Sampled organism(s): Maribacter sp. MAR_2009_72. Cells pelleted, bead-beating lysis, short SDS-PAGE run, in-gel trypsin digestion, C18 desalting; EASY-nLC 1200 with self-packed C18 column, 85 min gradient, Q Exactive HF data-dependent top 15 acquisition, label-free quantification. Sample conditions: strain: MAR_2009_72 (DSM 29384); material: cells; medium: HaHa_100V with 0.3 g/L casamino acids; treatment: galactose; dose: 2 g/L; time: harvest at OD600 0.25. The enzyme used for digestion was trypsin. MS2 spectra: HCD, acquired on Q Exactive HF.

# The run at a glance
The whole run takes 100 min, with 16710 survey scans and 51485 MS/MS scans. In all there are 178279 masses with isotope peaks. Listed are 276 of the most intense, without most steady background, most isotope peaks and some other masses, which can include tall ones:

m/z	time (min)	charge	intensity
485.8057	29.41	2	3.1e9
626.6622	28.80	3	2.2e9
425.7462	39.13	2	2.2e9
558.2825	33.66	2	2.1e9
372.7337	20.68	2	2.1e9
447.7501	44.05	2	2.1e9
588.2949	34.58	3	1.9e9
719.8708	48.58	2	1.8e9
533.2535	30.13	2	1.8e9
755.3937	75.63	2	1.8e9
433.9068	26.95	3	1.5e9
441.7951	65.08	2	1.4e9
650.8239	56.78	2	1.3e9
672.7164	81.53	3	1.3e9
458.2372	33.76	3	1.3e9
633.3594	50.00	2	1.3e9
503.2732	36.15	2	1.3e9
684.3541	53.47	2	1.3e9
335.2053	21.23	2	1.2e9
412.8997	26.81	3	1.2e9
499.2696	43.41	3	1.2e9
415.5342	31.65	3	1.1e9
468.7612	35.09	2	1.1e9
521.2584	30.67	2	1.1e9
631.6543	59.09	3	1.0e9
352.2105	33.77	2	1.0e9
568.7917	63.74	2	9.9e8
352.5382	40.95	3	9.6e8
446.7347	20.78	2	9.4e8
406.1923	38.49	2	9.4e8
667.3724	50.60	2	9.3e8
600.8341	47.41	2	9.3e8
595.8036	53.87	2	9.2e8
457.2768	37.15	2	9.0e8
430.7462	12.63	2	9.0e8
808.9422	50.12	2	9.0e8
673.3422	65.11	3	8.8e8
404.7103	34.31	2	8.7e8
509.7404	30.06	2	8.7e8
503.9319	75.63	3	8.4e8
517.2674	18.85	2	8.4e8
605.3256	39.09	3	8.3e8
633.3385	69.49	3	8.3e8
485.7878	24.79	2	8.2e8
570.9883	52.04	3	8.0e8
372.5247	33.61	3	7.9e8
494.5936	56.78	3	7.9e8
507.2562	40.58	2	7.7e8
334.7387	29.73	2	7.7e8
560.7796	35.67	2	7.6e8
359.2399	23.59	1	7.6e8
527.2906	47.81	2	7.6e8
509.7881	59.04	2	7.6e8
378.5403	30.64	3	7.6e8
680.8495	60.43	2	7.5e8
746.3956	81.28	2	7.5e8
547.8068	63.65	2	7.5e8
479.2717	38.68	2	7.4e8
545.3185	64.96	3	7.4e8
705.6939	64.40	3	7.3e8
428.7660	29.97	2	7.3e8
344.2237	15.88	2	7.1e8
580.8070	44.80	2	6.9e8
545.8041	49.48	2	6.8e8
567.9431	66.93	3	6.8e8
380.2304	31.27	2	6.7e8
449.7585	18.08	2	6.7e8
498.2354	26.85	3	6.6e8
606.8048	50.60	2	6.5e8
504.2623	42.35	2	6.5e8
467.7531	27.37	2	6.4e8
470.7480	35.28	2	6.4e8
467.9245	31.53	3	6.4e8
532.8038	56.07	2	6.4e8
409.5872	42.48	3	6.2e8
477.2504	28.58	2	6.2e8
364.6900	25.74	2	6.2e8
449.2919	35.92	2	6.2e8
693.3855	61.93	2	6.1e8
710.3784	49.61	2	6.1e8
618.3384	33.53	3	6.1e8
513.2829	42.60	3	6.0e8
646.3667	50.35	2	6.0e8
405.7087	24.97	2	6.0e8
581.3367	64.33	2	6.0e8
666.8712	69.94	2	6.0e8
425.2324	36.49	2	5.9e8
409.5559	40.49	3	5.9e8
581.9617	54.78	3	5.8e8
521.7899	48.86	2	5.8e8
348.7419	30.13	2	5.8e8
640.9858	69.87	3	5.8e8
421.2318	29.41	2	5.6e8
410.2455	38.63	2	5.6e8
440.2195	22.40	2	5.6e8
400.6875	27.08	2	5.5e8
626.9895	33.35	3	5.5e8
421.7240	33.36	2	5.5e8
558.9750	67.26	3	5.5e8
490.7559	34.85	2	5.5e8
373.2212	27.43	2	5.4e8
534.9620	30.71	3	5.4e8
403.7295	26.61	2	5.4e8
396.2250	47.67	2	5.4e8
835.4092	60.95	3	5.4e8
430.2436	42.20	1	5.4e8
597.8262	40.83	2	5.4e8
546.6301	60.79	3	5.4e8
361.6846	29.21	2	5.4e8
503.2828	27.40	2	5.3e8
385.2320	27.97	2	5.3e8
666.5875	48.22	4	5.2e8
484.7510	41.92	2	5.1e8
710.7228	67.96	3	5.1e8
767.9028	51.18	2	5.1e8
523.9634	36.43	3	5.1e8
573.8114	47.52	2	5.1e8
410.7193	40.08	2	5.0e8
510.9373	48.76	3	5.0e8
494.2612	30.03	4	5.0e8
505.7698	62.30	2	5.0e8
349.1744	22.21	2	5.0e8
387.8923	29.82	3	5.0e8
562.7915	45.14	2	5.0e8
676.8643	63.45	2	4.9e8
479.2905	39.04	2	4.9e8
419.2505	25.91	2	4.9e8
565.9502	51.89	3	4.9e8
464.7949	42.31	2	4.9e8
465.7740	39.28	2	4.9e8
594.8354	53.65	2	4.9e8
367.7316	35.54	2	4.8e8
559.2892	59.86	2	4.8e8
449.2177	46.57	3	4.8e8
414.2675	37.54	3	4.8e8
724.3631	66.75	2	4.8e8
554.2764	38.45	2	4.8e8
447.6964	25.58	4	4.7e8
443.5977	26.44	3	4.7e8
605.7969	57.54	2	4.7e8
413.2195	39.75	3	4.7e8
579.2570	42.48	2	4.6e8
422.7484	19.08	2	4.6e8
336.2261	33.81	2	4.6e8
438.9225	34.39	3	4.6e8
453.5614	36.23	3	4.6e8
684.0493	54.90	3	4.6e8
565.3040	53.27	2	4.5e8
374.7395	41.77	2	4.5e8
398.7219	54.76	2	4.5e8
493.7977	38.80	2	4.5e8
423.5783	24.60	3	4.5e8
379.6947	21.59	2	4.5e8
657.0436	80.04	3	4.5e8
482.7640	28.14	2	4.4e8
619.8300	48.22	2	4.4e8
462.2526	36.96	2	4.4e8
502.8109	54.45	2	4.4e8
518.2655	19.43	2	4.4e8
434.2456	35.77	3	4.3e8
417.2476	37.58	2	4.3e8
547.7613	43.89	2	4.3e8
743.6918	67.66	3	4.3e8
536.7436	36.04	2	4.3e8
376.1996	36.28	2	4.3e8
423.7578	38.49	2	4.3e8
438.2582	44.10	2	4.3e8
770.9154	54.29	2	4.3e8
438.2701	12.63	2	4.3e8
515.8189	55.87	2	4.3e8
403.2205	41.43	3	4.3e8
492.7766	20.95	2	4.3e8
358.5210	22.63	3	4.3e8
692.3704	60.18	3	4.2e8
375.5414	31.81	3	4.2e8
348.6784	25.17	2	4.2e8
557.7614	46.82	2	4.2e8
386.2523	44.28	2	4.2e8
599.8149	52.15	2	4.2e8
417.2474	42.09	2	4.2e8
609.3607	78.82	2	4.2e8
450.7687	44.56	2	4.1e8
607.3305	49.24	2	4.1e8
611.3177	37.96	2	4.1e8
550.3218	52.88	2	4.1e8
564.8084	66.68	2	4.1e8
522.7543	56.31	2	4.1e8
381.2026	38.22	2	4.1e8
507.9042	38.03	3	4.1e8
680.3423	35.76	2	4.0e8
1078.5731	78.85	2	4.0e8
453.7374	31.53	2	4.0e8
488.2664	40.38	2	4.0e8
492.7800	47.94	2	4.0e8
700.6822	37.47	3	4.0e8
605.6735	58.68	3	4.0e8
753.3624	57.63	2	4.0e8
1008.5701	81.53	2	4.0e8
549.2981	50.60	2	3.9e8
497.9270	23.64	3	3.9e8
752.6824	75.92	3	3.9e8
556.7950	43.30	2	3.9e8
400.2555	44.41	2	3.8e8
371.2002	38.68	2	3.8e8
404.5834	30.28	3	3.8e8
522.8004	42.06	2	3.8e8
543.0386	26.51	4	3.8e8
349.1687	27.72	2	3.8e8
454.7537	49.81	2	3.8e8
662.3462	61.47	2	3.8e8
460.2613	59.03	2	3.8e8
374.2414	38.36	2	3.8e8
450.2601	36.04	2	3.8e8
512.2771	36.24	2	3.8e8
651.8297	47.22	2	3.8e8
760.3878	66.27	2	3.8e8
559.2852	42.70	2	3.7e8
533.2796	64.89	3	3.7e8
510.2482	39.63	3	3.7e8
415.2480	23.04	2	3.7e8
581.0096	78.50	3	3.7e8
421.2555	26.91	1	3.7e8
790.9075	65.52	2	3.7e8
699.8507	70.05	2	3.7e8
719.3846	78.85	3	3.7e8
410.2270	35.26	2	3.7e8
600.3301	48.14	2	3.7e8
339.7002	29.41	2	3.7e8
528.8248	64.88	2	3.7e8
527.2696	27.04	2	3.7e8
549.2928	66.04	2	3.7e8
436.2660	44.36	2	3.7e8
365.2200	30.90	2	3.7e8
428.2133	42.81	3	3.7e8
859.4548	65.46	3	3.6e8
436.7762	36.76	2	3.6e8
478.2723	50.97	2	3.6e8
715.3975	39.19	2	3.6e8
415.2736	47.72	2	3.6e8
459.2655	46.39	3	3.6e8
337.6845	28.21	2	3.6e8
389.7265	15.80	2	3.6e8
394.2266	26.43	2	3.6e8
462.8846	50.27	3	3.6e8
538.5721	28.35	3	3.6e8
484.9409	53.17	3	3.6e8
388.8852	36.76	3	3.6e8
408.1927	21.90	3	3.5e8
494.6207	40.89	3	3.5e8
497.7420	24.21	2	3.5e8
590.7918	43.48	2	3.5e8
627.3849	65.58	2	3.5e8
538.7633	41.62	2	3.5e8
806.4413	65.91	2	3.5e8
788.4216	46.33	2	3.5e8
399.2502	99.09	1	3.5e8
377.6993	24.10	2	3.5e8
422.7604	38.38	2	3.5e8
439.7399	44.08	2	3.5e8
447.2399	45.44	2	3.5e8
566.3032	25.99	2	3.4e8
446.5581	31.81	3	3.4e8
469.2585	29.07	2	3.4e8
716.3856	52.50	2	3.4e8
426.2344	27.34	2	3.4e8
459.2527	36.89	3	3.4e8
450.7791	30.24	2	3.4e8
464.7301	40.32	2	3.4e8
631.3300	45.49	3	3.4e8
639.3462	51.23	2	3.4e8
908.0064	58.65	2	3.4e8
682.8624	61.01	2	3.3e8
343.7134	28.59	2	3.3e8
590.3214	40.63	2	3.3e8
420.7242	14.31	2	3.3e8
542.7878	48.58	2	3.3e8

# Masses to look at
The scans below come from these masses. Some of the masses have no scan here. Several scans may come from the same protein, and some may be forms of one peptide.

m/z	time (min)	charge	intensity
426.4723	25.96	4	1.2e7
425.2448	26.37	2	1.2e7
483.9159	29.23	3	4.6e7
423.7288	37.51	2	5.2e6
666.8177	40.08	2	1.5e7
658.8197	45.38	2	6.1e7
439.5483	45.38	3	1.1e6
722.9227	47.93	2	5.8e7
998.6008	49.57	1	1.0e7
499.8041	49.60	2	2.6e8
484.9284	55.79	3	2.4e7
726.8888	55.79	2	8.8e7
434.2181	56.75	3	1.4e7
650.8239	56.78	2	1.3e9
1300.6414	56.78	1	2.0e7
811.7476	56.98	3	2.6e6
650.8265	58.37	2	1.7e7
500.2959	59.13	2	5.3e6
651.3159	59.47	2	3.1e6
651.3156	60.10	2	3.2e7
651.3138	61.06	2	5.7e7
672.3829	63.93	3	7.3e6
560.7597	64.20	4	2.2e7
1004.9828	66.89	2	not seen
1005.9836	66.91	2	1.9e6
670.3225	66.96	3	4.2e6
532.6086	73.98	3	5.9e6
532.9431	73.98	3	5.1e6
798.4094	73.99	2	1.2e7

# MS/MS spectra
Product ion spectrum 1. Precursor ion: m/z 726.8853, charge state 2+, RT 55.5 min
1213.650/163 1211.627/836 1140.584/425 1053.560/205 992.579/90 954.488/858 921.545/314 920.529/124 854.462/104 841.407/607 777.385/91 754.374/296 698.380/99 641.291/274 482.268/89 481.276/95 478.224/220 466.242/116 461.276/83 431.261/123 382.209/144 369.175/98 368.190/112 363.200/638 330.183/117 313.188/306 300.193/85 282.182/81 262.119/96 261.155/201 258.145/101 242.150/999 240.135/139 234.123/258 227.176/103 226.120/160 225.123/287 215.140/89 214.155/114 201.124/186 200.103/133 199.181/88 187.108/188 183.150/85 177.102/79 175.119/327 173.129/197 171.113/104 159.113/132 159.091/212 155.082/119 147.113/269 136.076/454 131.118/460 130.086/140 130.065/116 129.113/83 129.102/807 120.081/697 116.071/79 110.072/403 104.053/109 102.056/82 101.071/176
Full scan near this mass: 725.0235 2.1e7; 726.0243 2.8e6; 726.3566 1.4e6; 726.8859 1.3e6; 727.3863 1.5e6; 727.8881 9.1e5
Peak annotations:
175.119 → y1 +R
363.200 → y3 +ST
478.224 → y4 +D
641.291 → y5 +Y
754.374 → y6 +L
841.407 → y7 +S
954.488 → y8 +L
1053.560 → y9 +V
1140.584 → y10 +S
1211.627 → y11 +A
242.150 → b2 +IQ
313.188 → b3 +A
369.175 → y6-NH3++
225.123 → b2-NH3
382.209 → b4-H2O
481.276 → b5-H2O
214.155 → a2
159.113 → internal SV-CO
173.129 → internal LS-CO
187.108 → internal SV
200.103 → internal QA
201.124 → internal LS
240.135 → internal ASV-H2O
258.145 → internal ASV
282.182 → internal SVL-H2O
300.193 → internal SVL
101.071 → imm(Q)
129.113 → imm(R)
136.076 → imm(Y)
Candidates:
1. IQASVLSLYDSTR (very high, 99%)

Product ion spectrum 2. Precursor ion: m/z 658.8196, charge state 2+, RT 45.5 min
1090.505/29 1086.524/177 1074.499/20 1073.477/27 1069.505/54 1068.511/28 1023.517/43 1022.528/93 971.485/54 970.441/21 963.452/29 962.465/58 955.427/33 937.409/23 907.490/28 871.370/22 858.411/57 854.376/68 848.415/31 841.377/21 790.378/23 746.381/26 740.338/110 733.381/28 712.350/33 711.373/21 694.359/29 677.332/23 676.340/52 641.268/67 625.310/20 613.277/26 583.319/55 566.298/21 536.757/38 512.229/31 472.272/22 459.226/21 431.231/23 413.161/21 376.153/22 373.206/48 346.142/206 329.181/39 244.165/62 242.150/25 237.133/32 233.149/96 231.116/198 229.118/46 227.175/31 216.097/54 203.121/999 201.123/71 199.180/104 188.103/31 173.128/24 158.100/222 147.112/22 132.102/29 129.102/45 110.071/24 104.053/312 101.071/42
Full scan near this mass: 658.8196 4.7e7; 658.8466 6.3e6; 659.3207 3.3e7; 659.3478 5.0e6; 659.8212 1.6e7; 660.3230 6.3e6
Peak annotations:
132.102 → y1 +L
233.149 → y2 +T
583.319 → y5 +HVN
711.373 → y6 +Q
858.411 → y7 +M(+15.99)
971.485 → y8 +L
1086.524 → y9 +D
231.116 → b2 +MV
346.142 → b3 +D
459.226 → b4 +L
871.370 → b7 +M(+15.99)QH
970.441 → b8 +V
329.181 → y3-H2O
566.298 → y5-NH3
694.359 → y6-NH3
841.377 → y7-NH3
1022.528 → y9-CH4SO
1068.511 → y9-H2O
1069.505 → y9-NH3
203.121 → a2
431.231 → a4
188.103 → internal NT-CO
201.123 → internal DL-CO
216.097 → internal NT
229.118 → internal DL
237.133 → internal HV
376.153 → internal DLM(+15.99)
413.161 → internal M(+15.99)QH
512.229 → internal M(+15.99)QHV
101.071 → imm(Q)
104.053 → imm(M)
110.071 → imm(H)
Candidates:
1. MVDLM(+15.99)QHVNTL (very high, 99%)

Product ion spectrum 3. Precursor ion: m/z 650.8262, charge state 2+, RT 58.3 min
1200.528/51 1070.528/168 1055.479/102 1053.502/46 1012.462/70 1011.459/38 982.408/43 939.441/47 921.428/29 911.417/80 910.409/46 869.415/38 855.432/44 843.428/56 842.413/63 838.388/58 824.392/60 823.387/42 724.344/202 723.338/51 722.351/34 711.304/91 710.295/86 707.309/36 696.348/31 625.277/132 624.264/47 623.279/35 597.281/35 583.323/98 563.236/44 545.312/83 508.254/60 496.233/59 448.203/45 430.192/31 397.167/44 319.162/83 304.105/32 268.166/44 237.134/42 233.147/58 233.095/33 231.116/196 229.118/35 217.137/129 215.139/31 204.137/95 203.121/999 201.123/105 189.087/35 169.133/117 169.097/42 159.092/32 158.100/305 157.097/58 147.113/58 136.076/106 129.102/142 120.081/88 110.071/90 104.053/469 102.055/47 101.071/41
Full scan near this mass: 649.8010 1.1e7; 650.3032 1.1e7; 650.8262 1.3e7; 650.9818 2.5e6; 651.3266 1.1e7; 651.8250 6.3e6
Compared with scan 2, this peptide measures about 15.99 Da lighter. The peaks in common include scan 2's b2, y2 and y5. Moved by the same mass: that scan's y7 to 842.413, y9 to 1070.528.
Peak annotations:
233.147 → y2 +TL
583.323 → y5 +HVN
842.413 → y7 +MQ
1070.528 → y9 +DL
231.116 → b2 +MV
215.139 → y2-H2O
824.392 → y7-H2O
1053.502 → y9-NH3
203.121 → a2
397.167 → internal MQH
496.233 → internal MQHV
101.071 → imm(Q)
104.053 → imm(M)
110.071 → imm(H)
Candidates:
1. MVDLMQHVNTL (high, 90%)

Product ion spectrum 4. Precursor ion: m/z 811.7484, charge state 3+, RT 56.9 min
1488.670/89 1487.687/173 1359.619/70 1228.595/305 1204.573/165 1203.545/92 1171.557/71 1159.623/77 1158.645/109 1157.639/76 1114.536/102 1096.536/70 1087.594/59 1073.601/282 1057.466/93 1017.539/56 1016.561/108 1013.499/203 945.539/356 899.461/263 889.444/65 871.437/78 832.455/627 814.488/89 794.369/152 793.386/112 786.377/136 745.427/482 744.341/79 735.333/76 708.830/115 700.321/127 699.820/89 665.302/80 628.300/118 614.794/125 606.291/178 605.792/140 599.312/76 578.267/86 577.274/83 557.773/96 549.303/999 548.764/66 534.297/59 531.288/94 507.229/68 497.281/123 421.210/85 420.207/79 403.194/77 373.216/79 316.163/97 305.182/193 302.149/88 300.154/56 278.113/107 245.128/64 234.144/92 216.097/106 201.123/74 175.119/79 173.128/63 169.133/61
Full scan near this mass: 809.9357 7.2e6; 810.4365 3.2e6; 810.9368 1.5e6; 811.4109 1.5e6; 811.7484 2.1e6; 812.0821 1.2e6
Peak annotations:
234.144 → y2 +SK
305.182 → y3 +A
549.303 → y5 +PF
745.427 → y7 +PV
373.216 → y7++
832.455 → y8 +S
945.539 → y9 +I
1016.561 → y10 +A
1073.601 → y11 +G
628.300 → b6
786.377 → b8 +TG
899.461 → b9 +L
1013.499 → b10 +N
1114.536 → b11 +T
557.773 → b11++
1171.557 → b12 +G
1228.595 → b13 +G
614.794 → b13++
1359.619 → b14 +M
708.830 → b15++ +G
1487.687 → b16 +A
744.341 → b16++
531.288 → y5-H2O
1096.536 → b11-H2O
548.764 → b11-H2O++
577.274 → b12-H2O++
605.792 → b13-H2O++
606.291 → b13-NH3++
699.820 → b15-H2O++
700.321 → b15-NH3++
735.333 → b16-H2O++
173.128 → internal IS-CO
201.123 → internal IS
216.097 → internal NT
245.128 → internal PF
300.154 → internal IGE
316.163 → internal PFA
403.194 → internal PFAS
Candidates:
1. RIGEGDTGLNTGGMGAISPVPFASK isolated at M+1 (very high, 99%)

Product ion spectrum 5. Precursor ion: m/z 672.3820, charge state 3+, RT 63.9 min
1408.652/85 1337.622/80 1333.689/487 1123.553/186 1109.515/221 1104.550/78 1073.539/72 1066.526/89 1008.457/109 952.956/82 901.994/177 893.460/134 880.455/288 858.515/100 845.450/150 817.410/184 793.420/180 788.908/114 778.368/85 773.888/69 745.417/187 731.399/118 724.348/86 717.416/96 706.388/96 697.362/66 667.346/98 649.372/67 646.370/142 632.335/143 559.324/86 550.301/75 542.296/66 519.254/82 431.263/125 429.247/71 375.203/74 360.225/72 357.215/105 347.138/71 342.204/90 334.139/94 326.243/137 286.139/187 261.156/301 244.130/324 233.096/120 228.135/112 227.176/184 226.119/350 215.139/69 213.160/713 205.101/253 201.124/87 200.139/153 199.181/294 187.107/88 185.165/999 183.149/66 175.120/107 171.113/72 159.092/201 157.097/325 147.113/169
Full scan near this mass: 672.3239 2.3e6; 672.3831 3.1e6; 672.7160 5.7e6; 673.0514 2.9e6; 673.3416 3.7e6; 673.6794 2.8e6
Peak annotations:
147.113 → y1 +K
261.156 → y2 +N
360.225 → y3 +V
431.263 → y4 +A
559.324 → y5 +Q
706.388 → y6 +F
793.420 → y7 +S
880.455 → y8 +S
1066.526 → y9 +W
1123.553 → y10 +G
1333.689 → y12 +PL
667.346 → y12++
731.399 → y13++ +K
788.908 → y14++ +D
845.450 → y15++ +I
901.994 → y16++ +L
213.160 → b2 +VL
326.243 → b3 +L
244.130 → y2-NH3
542.296 → y5-NH3
646.370 → b12-H2O++
185.165 → a2
171.113 → internal LG
199.181 → internal LL-CO
227.176 → internal LL
342.204 → internal LID
357.215 → internal IDK
159.092 → imm(W)
Candidates:
1. VLLIDKPLGWSSFQAVNK (very high, 99%)

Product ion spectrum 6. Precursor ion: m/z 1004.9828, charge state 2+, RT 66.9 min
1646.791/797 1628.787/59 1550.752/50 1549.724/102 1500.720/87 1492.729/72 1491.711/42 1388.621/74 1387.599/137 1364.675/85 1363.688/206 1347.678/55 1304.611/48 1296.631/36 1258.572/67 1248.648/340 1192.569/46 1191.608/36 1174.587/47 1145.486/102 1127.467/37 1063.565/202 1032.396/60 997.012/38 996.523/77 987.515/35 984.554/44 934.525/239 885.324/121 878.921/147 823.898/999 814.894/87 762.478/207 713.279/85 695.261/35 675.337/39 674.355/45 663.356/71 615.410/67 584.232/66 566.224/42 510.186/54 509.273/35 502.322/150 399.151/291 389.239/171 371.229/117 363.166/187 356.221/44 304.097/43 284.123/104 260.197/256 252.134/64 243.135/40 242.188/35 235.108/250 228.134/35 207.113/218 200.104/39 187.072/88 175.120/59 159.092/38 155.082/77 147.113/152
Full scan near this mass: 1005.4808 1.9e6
Peak annotations:
147.113 → y1 +K
260.197 → y2 +L
389.239 → y3 +E
502.322 → y4 +L
615.410 → y5 +L
762.478 → y6 +F
934.525 → y8 +GD
1063.565 → y9 +E
1248.648 → y11 +GQ
1363.688 → y12 +D
1492.729 → y13 +E
1549.724 → y14 +G
1646.791 → y15 +P
823.898 → y15++
235.108 → b2 +YA
363.166 → b3 +Q
242.188 → y2-H2O
371.229 → y3-H2O
1174.587 → y10-NH3
1628.787 → y15-H2O
814.894 → y15-H2O++
878.921 → y16-H2O++
207.113 → a2
155.082 → internal PG
187.072 → internal GE
200.104 → internal AQ
243.135 → internal LE
284.123 → internal PGE
356.221 → internal LLE
399.151 → internal PGED
584.232 → internal PGEDGQ
Candidates:
1. YAQPGEDGQEGDFLLELK (very high, 99%)

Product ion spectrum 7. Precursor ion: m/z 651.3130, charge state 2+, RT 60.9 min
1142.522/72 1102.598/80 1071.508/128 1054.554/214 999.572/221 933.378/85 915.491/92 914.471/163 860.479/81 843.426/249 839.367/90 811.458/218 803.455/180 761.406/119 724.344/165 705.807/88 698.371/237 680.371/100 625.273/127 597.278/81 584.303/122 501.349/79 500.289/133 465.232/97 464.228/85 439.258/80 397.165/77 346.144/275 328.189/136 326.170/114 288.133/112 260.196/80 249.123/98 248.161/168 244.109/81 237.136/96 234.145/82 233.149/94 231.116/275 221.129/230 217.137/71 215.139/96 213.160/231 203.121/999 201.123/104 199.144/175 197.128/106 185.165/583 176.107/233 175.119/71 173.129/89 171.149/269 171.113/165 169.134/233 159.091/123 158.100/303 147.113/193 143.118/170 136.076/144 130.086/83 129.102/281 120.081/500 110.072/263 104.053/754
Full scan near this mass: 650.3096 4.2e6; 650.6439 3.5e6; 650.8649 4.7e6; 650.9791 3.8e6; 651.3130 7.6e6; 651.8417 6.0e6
Peak annotations:
233.149 → y2 +TL
584.303 → y5 +HVN(+0.98)
1071.508 → y9
231.116 → b2 +MV
346.144 → b3 +D
215.139 → y2-H2O
203.121 → a2
397.165 → internal MQH
104.053 → imm(M)
110.072 → imm(H)
Candidates:
1. MVDLMQHVN(+0.98)TL (low, 40%)

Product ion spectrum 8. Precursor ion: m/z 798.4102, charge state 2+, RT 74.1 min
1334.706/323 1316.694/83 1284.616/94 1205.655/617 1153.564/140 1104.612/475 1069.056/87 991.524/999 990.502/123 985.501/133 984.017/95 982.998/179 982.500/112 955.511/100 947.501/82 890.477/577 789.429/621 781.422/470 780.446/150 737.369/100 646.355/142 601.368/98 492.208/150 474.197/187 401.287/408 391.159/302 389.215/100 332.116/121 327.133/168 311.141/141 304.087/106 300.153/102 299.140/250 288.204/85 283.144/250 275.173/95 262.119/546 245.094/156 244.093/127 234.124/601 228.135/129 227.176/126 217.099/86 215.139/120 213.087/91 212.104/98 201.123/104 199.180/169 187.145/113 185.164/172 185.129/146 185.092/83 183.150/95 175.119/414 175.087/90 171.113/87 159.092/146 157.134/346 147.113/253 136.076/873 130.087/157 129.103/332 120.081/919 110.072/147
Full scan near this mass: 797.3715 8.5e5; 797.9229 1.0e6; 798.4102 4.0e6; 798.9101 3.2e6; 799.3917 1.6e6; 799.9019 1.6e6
Peak annotations:
175.119 → y1 +R
288.204 → y2 +L
401.287 → y3 +I
601.368 → y5 +AE
789.429 → y7 +GM
890.477 → y8 +T
991.524 → y9 +T
1104.612 → y10 +L
1205.655 → y11 +T
1334.706 → y12 +E
262.119 → b2 +NF
391.159 → b3 +E
492.208 → b4 +T
1316.694 → y12-H2O
245.094 → b2-NH3
474.197 → b4-H2O
234.124 → a2
187.145 → internal TL-CO
199.180 → internal IL-CO
215.139 → internal TL
227.176 → internal IL
120.081 → imm(F)
Candidates:
1. NFETLTTGMAEILR (very high, 99%)

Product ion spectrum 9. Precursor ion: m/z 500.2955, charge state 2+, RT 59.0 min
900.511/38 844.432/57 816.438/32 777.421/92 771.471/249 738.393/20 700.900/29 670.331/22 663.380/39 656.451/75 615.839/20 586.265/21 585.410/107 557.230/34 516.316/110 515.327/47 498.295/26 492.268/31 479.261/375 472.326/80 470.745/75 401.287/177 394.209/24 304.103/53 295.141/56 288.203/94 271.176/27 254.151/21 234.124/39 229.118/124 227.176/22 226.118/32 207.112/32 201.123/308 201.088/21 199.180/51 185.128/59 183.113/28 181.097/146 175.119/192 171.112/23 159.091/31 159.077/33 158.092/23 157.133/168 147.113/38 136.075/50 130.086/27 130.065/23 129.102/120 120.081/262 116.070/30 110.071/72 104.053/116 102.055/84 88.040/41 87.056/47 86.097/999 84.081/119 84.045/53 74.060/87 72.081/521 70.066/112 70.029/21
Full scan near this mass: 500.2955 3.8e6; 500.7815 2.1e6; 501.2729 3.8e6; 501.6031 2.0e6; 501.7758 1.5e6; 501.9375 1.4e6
Peak annotations:
175.119 → y1 +R
288.203 → y2 +L
401.287 → y3 +I
472.326 → y4 +A
585.410 → y5 +L
656.451 → y6 +A
771.471 → y7 +N(+0.98)
900.511 → y8 +E
229.118 → b2 +VE
158.092 → y1-NH3
271.176 → y2-NH3
201.123 → a2
157.133 → internal AL-CO
185.128 → internal AL
199.180 → internal IL-CO
227.176 → internal IL
72.081 → imm(V)
84.045 → imm(E-H2O)
86.097 → imm(L/I)
102.055 → imm(E)
Candidates:
1. VEN(+0.98)ALAILR (very high, 99%)

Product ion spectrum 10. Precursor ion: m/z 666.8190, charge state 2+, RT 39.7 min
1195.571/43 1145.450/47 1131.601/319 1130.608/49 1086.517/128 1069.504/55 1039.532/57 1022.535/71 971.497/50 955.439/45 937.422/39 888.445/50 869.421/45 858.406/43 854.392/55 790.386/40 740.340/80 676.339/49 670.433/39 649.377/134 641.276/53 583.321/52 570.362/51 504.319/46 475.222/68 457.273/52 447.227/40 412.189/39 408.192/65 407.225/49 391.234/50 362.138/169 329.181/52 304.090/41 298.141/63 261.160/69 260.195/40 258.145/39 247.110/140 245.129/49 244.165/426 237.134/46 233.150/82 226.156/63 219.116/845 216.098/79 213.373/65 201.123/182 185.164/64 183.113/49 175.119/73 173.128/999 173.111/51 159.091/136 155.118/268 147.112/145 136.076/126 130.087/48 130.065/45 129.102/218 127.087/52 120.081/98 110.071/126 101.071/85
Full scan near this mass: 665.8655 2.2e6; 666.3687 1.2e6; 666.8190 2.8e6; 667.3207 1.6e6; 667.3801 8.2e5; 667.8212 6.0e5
Compared with scan 2, this peptide measures about 16.00 Da heavier. Recurring here: scan 2's y2, y5, y7, y8 and y9. Shifted by that mass: scan 2's b2 to 247.110, b3 to 362.138, b4 to 475.222.
Peak annotations:
233.150 → y2 +TL
583.321 → y5 +HVN
858.406 → y7 +M(+15.99)Q
971.497 → y8 +L
1086.517 → y9 +D
247.110 → b2 +M(+15.99)V
362.138 → b3 +D
475.222 → b4 +L
329.181 → y3-H2O
1069.504 → y9-NH3
183.113 → b2-CH4SO
298.141 → b3-CH4SO
219.116 → a2
447.227 → a4
101.071 → imm(Q)
110.071 → imm(H)
Candidates:
1. M(+15.99)VDLM(+15.99)QHVNTL (very high, 99%)

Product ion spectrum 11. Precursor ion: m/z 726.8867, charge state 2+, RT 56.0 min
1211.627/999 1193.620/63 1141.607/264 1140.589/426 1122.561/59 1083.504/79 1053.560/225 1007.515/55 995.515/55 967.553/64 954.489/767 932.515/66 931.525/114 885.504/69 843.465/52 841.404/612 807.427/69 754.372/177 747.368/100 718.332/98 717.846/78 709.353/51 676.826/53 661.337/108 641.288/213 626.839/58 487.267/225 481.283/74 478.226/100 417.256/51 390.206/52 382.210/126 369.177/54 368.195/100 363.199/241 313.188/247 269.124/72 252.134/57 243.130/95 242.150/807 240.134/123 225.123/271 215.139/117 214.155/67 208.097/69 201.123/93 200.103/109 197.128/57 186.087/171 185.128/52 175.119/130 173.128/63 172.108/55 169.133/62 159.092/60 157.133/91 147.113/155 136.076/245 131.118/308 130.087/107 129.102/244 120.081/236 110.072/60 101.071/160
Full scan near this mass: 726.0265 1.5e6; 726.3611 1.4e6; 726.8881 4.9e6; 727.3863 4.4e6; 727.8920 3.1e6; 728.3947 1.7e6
The same precursor as scan 1. The peaks in common include that scan's y4, y5, y6, y7, y8, y9, y10 and y11.
Peak annotations:
175.119 → y1 +R
363.199 → y3 +ST
478.226 → y4 +D
641.288 → y5 +Y
754.372 → y6 +L
841.404 → y7 +S
954.489 → y8 +L
1053.560 → y9 +V
1140.589 → y10 +S
1211.627 → y11 +A
242.150 → b2 +IQ
313.188 → b3 +A
369.177 → y6-NH3++
1193.620 → y11-H2O
661.337 → y12-H2O++
225.123 → b2-NH3
382.210 → b4-H2O
214.155 → a2
172.108 → internal QA-CO
173.128 → internal LS-CO
200.103 → internal QA
201.123 → internal LS
101.071 → imm(Q)
136.076 → imm(Y)
Candidates:
1. IQASVLSLYDSTR (very high, 99%)

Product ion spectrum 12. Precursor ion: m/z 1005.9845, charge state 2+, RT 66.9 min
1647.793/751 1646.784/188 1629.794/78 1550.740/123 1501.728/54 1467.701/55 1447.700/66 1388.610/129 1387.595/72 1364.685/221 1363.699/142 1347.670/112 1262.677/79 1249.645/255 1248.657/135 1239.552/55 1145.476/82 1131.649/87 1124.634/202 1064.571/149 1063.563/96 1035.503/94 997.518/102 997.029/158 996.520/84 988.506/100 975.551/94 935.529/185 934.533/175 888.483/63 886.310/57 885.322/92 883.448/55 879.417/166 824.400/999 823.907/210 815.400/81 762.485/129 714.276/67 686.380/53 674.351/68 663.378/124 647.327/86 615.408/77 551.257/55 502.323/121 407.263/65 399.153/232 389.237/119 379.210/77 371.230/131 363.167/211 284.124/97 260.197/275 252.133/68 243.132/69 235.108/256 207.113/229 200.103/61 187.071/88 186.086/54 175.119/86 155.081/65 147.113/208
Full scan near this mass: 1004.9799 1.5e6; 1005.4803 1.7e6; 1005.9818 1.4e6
Peak annotations:
147.113 → y1 +K
260.197 → y2 +L
389.237 → y3 +E
502.323 → y4 +L
615.408 → y5 +L
762.485 → y6 +F
934.533 → y8 +GD
1063.563 → y9 +E
1248.657 → y11 +GQ
1363.699 → y12 +D
1646.784 → y15 +PGE
823.907 → y15++
235.108 → b2 +YA
363.167 → b3 +Q
371.230 → y3-H2O
1629.794 → y15-NH3
815.400 → y15-NH3++
879.417 → y16-NH3++
207.113 → a2
284.124 → internal PGE
399.153 → internal PGED
935.529 → y8 isotope
1064.571 → y9 isotope
1647.793 → y15 isotope
Candidates:
1. YAQPGEDGQEGDFLLELK isolated at M+2 (high, 95%)

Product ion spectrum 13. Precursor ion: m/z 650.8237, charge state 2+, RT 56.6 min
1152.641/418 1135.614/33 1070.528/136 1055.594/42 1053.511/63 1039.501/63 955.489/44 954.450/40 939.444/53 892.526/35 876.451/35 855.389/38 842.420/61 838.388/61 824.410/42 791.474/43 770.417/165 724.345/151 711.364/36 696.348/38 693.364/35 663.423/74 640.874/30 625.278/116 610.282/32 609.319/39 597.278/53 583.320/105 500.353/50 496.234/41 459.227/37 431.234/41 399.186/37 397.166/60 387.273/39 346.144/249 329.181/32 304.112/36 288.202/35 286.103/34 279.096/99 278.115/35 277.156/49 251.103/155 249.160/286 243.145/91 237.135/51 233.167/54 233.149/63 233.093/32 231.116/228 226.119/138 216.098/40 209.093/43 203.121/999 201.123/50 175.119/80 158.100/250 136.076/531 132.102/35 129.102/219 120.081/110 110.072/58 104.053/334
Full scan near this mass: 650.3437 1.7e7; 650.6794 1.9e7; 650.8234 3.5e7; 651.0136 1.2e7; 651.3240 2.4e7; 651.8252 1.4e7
The same precursor as scan 3, but 2 min earlier. Recurring here: that scan's b2, y2, y5, y7 and y9.
Peak annotations:
132.102 → y1 +L
233.149 → y2 +T
583.320 → y5 +HVN
842.420 → y7 +MQ
1070.528 → y9 +DL
231.116 → b2 +MV
346.144 → b3 +D
459.227 → b4 +L
855.389 → b7 +MQH
954.450 → b8 +V
329.181 → y3-H2O
693.364 → y6-H2O
824.410 → y7-H2O
1053.511 → y9-NH3
203.121 → a2
431.234 → a4
397.166 → internal MQH
496.234 → internal MQHV
104.053 → imm(M)
110.072 → imm(H)
Candidates:
1. MVDLMQHVNTL (very high, 99%)
Looks chimeric with: IYDYNKPYTQYLVLR (3+, m/z 650.34): y1 175.119, b2 277.156, y2 288.202, y3 387.273, y4 500.353, y5 663.423, y6 791.474, y7 892.526, y8 1055.594, y9 1152.641

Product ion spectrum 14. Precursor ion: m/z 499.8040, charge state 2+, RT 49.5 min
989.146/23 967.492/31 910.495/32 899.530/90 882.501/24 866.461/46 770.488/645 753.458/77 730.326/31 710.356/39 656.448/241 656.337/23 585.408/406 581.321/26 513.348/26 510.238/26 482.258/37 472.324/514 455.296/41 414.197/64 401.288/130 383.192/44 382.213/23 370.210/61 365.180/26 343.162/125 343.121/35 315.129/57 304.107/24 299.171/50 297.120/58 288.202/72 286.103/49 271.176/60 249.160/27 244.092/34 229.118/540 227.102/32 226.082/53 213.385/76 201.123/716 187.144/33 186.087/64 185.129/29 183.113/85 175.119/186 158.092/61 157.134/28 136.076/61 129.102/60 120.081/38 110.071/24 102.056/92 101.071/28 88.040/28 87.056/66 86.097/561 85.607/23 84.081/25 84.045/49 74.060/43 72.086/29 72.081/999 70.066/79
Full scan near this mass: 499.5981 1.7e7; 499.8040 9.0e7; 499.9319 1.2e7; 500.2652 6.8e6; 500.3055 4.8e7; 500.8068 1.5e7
Compared with scan 9, this peptide measures about 0.98 Da lighter. The peaks in common include scan 9's b2, y1, y2, y3, y4, y5 and y6. Moved by the same mass: scan 9's y7 to 770.488, y8 to 899.530.
Peak annotations:
175.119 → y1 +R
288.202 → y2 +L
401.288 → y3 +I
472.324 → y4 +A
585.408 → y5 +L
656.448 → y6 +A
770.488 → y7 +N
899.530 → y8 +E
229.118 → b2 +VE
343.162 → b3 +N
414.197 → b4 +A
158.092 → y1-NH3
271.176 → y2-NH3
455.296 → y4-NH3
753.458 → y7-NH3
882.501 → y8-NH3
201.123 → a2
157.134 → internal AL-CO
185.129 → internal AL
186.087 → internal NA
226.082 → internal EN-H2O
244.092 → internal EN
297.120 → internal ENA-H2O
299.171 → internal NAL
315.129 → internal ENA
370.210 → internal NALA
72.081 → imm(V)
84.045 → imm(E-H2O)
86.097 → imm(L/I)
87.056 → imm(N)
102.056 → imm(E)
Candidates:
1. VENALAILR (very high, 99%)

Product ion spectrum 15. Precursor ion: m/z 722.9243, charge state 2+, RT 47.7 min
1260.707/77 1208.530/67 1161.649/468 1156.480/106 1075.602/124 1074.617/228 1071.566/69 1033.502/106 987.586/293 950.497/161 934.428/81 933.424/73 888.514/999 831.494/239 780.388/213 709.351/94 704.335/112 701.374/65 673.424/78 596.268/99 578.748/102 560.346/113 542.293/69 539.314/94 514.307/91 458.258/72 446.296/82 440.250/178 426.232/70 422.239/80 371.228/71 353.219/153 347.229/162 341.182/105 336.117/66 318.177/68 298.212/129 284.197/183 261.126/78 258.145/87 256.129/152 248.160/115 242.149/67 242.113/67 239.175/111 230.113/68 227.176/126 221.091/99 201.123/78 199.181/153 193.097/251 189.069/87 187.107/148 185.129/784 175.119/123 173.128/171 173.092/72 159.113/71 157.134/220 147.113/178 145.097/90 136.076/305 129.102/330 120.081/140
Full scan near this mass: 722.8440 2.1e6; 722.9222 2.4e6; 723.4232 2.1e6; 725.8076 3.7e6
Peak annotations: none made
Candidates: none found

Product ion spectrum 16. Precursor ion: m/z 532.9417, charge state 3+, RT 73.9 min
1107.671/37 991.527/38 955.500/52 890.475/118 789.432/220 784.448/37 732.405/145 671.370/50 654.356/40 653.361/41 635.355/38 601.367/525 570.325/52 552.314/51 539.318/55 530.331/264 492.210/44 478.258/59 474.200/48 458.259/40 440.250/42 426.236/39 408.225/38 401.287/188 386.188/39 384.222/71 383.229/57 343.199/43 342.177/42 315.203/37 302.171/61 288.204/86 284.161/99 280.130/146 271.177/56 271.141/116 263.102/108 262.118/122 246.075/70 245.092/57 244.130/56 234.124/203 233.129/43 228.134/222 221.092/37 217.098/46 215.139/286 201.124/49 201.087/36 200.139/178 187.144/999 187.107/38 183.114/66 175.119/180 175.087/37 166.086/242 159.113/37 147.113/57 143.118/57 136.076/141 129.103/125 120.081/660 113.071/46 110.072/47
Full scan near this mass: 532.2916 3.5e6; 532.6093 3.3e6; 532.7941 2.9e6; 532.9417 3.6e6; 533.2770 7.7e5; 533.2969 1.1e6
Peak annotations:
175.119 → y1 +R
288.204 → y2 +L
401.287 → y3 +I
530.331 → y4 +E
601.367 → y5 +A
732.405 → y6 +M
789.432 → y7 +G
890.475 → y8 +T
991.527 → y9 +T
262.118 → b2 +NF
492.210 → b4 +ET
271.177 → y2-NH3
245.092 → b2-NH3
474.200 → b4-H2O
234.124 → a2
187.144 → internal TL-CO
201.087 → internal AE
215.139 → internal TL
120.081 → imm(F)
Candidates:
1. NFETLTTGMAEILR isolated at M+1 (very high, 99%)

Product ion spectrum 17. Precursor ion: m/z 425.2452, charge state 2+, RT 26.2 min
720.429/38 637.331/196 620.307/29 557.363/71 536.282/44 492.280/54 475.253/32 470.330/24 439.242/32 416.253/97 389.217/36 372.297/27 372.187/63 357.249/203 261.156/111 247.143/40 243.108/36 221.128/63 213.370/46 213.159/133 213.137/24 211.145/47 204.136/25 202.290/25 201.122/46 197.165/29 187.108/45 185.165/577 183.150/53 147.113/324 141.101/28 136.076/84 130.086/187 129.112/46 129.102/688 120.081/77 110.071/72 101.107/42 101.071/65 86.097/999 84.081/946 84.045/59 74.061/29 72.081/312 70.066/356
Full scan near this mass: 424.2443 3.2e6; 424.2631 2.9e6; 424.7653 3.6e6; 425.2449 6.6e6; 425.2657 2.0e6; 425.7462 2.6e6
Peak annotations:
147.113 → y1 +K
261.156 → y2 +N
389.217 → y3 +Q
536.282 → y4 +F
637.331 → y5 +T
213.159 → b2 +LV
129.102 → y1-H2O
130.086 → y1-NH3
372.187 → y3-NH3
620.307 → y5-NH3
185.165 → a2
201.122 → internal VT
243.108 → internal QN
72.081 → imm(V)
74.061 → imm(T)
84.045 → imm(Q-NH3)
84.081 → imm(K-NH3)
86.097 → imm(L/I)
101.071 → imm(Q)
101.107 → imm(K)
120.081 → imm(F)
Candidates:
1. LVTFQNK (very high, 99%)

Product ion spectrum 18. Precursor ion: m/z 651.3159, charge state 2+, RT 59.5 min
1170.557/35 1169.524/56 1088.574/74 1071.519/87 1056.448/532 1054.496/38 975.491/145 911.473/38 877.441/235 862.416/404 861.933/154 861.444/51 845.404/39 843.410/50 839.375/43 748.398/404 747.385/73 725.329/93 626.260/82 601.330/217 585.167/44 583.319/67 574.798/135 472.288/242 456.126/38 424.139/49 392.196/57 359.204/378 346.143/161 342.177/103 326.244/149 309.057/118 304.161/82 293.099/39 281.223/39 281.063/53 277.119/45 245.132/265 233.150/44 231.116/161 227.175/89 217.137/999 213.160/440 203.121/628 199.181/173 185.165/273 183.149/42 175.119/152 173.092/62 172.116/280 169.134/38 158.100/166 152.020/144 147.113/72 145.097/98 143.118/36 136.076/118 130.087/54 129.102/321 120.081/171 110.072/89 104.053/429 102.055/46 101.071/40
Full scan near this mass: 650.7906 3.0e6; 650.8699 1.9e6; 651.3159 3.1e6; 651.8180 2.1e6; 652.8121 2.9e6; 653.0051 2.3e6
Peak annotations:
233.150 → y2 +TL
583.319 → y5 +HVN
843.410 → y7 +MQ(+0.98)
1071.519 → y9 +DL
231.116 → b2 +MV
346.143 → b3 +D
1054.496 → y9-NH3
203.121 → a2
104.053 → imm(M)
110.072 → imm(H)
Candidates:
1. MVDLMQ(+0.98)HVNTL (low, 45%)

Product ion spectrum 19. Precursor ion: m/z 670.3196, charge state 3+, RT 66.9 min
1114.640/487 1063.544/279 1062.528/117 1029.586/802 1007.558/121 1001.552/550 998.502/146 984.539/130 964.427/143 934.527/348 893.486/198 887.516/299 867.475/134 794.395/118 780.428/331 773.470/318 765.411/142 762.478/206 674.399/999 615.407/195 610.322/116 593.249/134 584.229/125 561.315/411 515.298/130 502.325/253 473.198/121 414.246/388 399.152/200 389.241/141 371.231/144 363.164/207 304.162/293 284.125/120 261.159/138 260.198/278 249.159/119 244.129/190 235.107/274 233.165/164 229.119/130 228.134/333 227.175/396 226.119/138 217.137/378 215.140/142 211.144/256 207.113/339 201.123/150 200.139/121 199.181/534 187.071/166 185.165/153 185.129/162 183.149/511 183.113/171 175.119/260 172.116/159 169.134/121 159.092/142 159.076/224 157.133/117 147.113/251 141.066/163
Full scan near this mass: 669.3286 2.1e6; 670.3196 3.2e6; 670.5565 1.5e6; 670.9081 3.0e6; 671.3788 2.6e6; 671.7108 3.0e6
Same neutral mass as scan 6, in a different charge state and at about the same time. Recurring here: scan 6's b3, y1, y2, y3, y4, y5, y6 and y8.
Peak annotations:
147.113 → y1 +K
260.198 → y2 +L
389.241 → y3 +E
502.325 → y4 +L
615.407 → y5 +L
762.478 → y6 +F
934.527 → y8 +GD
235.107 → b2 +YA
363.164 → b3 +Q
371.231 → y3-H2O
207.113 → a2
Candidates:
1. YAQPGEDGQEGDFLLELK (very high, 99%)

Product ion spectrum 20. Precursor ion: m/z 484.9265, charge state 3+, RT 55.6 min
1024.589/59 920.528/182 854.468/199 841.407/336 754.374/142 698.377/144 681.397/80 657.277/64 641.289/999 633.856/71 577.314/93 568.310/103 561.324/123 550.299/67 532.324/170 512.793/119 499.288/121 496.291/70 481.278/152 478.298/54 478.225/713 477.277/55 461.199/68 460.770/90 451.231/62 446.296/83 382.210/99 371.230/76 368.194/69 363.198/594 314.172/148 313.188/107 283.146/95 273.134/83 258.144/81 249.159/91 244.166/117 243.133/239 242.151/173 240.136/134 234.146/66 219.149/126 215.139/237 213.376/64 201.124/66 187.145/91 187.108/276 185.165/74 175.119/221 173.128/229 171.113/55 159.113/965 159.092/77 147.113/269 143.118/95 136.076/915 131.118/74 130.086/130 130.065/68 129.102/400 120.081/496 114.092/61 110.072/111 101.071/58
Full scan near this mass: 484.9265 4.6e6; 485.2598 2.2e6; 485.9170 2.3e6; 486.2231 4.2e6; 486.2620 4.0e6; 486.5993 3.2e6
Same neutral mass as scan 11, in a different charge state and at about the same time. Recurring here: that scan's b2, b3, y1, y3, y4, y5, y6 and y7.
Peak annotations:
175.119 → y1 +R
363.198 → y3 +ST
478.225 → y4 +D
641.289 → y5 +Y
754.374 → y6 +L
841.407 → y7 +S
242.151 → b2 +IQ
313.188 → b3 +A
499.288 → b5 +SV
461.199 → y4-NH3
382.210 → b4-H2O
481.278 → b5-H2O
681.397 → b7-H2O
159.113 → internal SV-CO
173.128 → internal LS-CO
187.108 → internal SV
201.124 → internal LS
240.136 → internal ASV-H2O
258.144 → internal ASV
371.230 → internal ASVL
101.071 → imm(Q)
136.076 → imm(Y)
Candidates:
1. IQASVLSLYDSTR (very high, 99%)

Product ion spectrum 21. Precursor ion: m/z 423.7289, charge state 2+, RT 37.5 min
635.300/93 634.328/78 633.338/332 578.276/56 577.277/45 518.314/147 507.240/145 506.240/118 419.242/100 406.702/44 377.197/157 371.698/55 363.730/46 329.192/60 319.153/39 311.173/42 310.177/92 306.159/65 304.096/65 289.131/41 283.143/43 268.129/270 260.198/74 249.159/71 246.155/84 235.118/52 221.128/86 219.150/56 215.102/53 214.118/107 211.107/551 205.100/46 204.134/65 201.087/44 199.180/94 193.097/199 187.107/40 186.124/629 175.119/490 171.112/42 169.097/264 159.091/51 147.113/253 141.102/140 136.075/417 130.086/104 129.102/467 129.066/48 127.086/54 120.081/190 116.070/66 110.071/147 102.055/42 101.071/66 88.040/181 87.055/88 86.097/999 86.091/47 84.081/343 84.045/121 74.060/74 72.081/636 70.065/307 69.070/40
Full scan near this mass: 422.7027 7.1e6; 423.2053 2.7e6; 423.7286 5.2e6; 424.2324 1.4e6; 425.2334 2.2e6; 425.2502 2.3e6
Peak annotations:
175.119 → y1 +R
306.159 → y2 +M
419.242 → y3 +L
518.314 → y4 +V
633.338 → y5 +D
214.118 → b2 +NV
289.131 → y2-NH3
87.055 → a1
186.124 → a2
72.081 → imm(V)
86.097 → imm(L/I)
88.040 → imm(D)
Candidates:
1. NVDVLMR (very high, 99%)

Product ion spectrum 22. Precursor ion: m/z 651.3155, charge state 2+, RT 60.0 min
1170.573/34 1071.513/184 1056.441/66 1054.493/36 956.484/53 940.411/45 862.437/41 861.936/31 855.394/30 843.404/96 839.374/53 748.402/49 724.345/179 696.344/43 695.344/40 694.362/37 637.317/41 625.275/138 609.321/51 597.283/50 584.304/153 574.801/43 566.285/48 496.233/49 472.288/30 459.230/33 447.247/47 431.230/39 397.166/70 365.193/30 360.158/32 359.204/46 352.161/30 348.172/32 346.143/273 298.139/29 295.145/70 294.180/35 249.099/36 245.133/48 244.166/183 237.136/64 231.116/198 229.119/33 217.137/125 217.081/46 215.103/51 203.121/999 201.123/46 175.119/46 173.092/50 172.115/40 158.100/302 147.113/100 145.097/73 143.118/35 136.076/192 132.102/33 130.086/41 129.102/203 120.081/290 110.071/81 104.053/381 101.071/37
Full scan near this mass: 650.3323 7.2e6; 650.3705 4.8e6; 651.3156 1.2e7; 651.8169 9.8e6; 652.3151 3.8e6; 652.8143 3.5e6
Against scan 3, this peptide measures about 0.98 Da heavier. Recurring here: scan 3's b2. Shifted by that mass: that scan's y5 to 584.304, y7 to 843.404, y9 to 1071.513.
Peak annotations:
132.102 → y1 +L
348.172 → y3 +N(+0.98)T
447.247 → y4 +V
584.304 → y5 +H
843.404 → y7 +MQ
956.484 → y8 +L
1071.513 → y9 +D
1170.573 → y10 +V
231.116 → b2 +MV
346.143 → b3 +D
459.230 → b4 +L
855.394 → b7 +MQH
694.362 → y6-H2O
695.344 → y6-NH3
1054.493 → y9-NH3
203.121 → a2
431.230 → a4
201.123 → internal DL-CO
215.103 → internal VD
217.081 → internal N(+0.98)T
217.137 → internal LM-CO
229.119 → internal DL
237.136 → internal HV
245.133 → internal LM
352.161 → internal HVN(+0.98)
360.158 → internal DLM
365.193 → internal QHV
397.166 → internal MQH
496.233 → internal MQHV
101.071 → imm(Q)
104.053 → imm(M)
110.071 → imm(H)
Candidates:
1. MVDLMQHVN(+0.98)TL (high, 95%)

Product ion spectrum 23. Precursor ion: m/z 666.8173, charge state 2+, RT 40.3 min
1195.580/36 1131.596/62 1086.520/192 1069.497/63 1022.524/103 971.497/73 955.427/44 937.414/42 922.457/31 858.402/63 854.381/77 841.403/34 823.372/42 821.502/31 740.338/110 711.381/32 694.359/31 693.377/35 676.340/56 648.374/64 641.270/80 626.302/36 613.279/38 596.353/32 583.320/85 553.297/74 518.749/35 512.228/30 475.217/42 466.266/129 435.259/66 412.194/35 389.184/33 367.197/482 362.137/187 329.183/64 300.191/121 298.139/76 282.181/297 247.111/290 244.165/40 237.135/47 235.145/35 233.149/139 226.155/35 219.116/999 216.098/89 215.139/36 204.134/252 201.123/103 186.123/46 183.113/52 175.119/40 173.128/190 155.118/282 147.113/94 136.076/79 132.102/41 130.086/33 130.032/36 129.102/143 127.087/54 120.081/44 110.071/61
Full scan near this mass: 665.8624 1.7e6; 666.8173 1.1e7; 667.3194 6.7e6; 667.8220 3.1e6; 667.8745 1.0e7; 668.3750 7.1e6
The same precursor as scan 10. Shared peaks include that scan's b2, b3, b4, y2, y5, y7, y8 and y9.
Peak annotations:
132.102 → y1 +L
233.149 → y2 +T
583.320 → y5 +HVN
711.381 → y6 +Q
858.402 → y7 +M(+15.99)
971.497 → y8 +L
1086.520 → y9 +D
247.111 → b2 +M(+15.99)V
362.137 → b3 +D
475.217 → b4 +L
215.139 → y2-H2O
329.183 → y3-H2O
693.377 → y6-H2O
694.359 → y6-NH3
1022.524 → y9-CH4SO
1069.497 → y9-NH3
183.113 → b2-CH4SO
298.139 → b3-CH4SO
823.372 → b7-CH4SO
219.116 → a2
389.184 → internal LM(+15.99)Q
512.228 → internal M(+15.99)QHV
110.071 → imm(H)
Candidates:
1. M(+15.99)VDLM(+15.99)QHVNTL (very high, 99%)

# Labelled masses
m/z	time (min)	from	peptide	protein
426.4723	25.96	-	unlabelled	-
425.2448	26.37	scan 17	LVTFQNK	-
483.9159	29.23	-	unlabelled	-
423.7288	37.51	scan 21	NVDVLMR	-
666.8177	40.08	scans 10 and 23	M(+15.99)VDLM(+15.99)QHVNTL	-
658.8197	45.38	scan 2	MVDLM(+15.99)QHVNTL	-
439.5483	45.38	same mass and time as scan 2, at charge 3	MVDLM(+15.99)QHVNTL	-
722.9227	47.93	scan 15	unlabelled	-
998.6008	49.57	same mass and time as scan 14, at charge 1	VENALAILR	-
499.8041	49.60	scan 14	VENALAILR	-
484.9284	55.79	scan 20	IQASVLSLYDSTR	-
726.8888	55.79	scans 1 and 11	IQASVLSLYDSTR	-
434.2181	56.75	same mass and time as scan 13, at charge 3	MVDLMQHVNTL	-
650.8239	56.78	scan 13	MVDLMQHVNTL	-
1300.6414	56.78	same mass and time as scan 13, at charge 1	MVDLMQHVNTL	-
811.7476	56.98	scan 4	RIGEGDTGLNTGGMGAISPVPFASK isolated at M+1	-
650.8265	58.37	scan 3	MVDLMQHVNTL	-
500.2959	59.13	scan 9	VEN(+0.98)ALAILR	-
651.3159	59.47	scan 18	MVDLMQ(+0.98)HVNTL (only a guess)	-
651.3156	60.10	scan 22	MVDLMQHVN(+0.98)TL	-
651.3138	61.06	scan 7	MVDLMQHVN(+0.98)TL (only a guess)	-
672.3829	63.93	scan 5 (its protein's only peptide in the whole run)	VLLIDKPLGWSSFQAVNK	truB (rests on one peptide)
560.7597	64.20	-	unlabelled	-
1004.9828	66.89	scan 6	YAQPGEDGQEGDFLLELK	-
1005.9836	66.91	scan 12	YAQPGEDGQEGDFLLELK isolated at M+2	-
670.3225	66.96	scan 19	YAQPGEDGQEGDFLLELK	-
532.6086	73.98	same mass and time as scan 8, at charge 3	NFETLTTGMAEILR	-
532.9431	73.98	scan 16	NFETLTTGMAEILR isolated at M+1	-
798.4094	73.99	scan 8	NFETLTTGMAEILR	-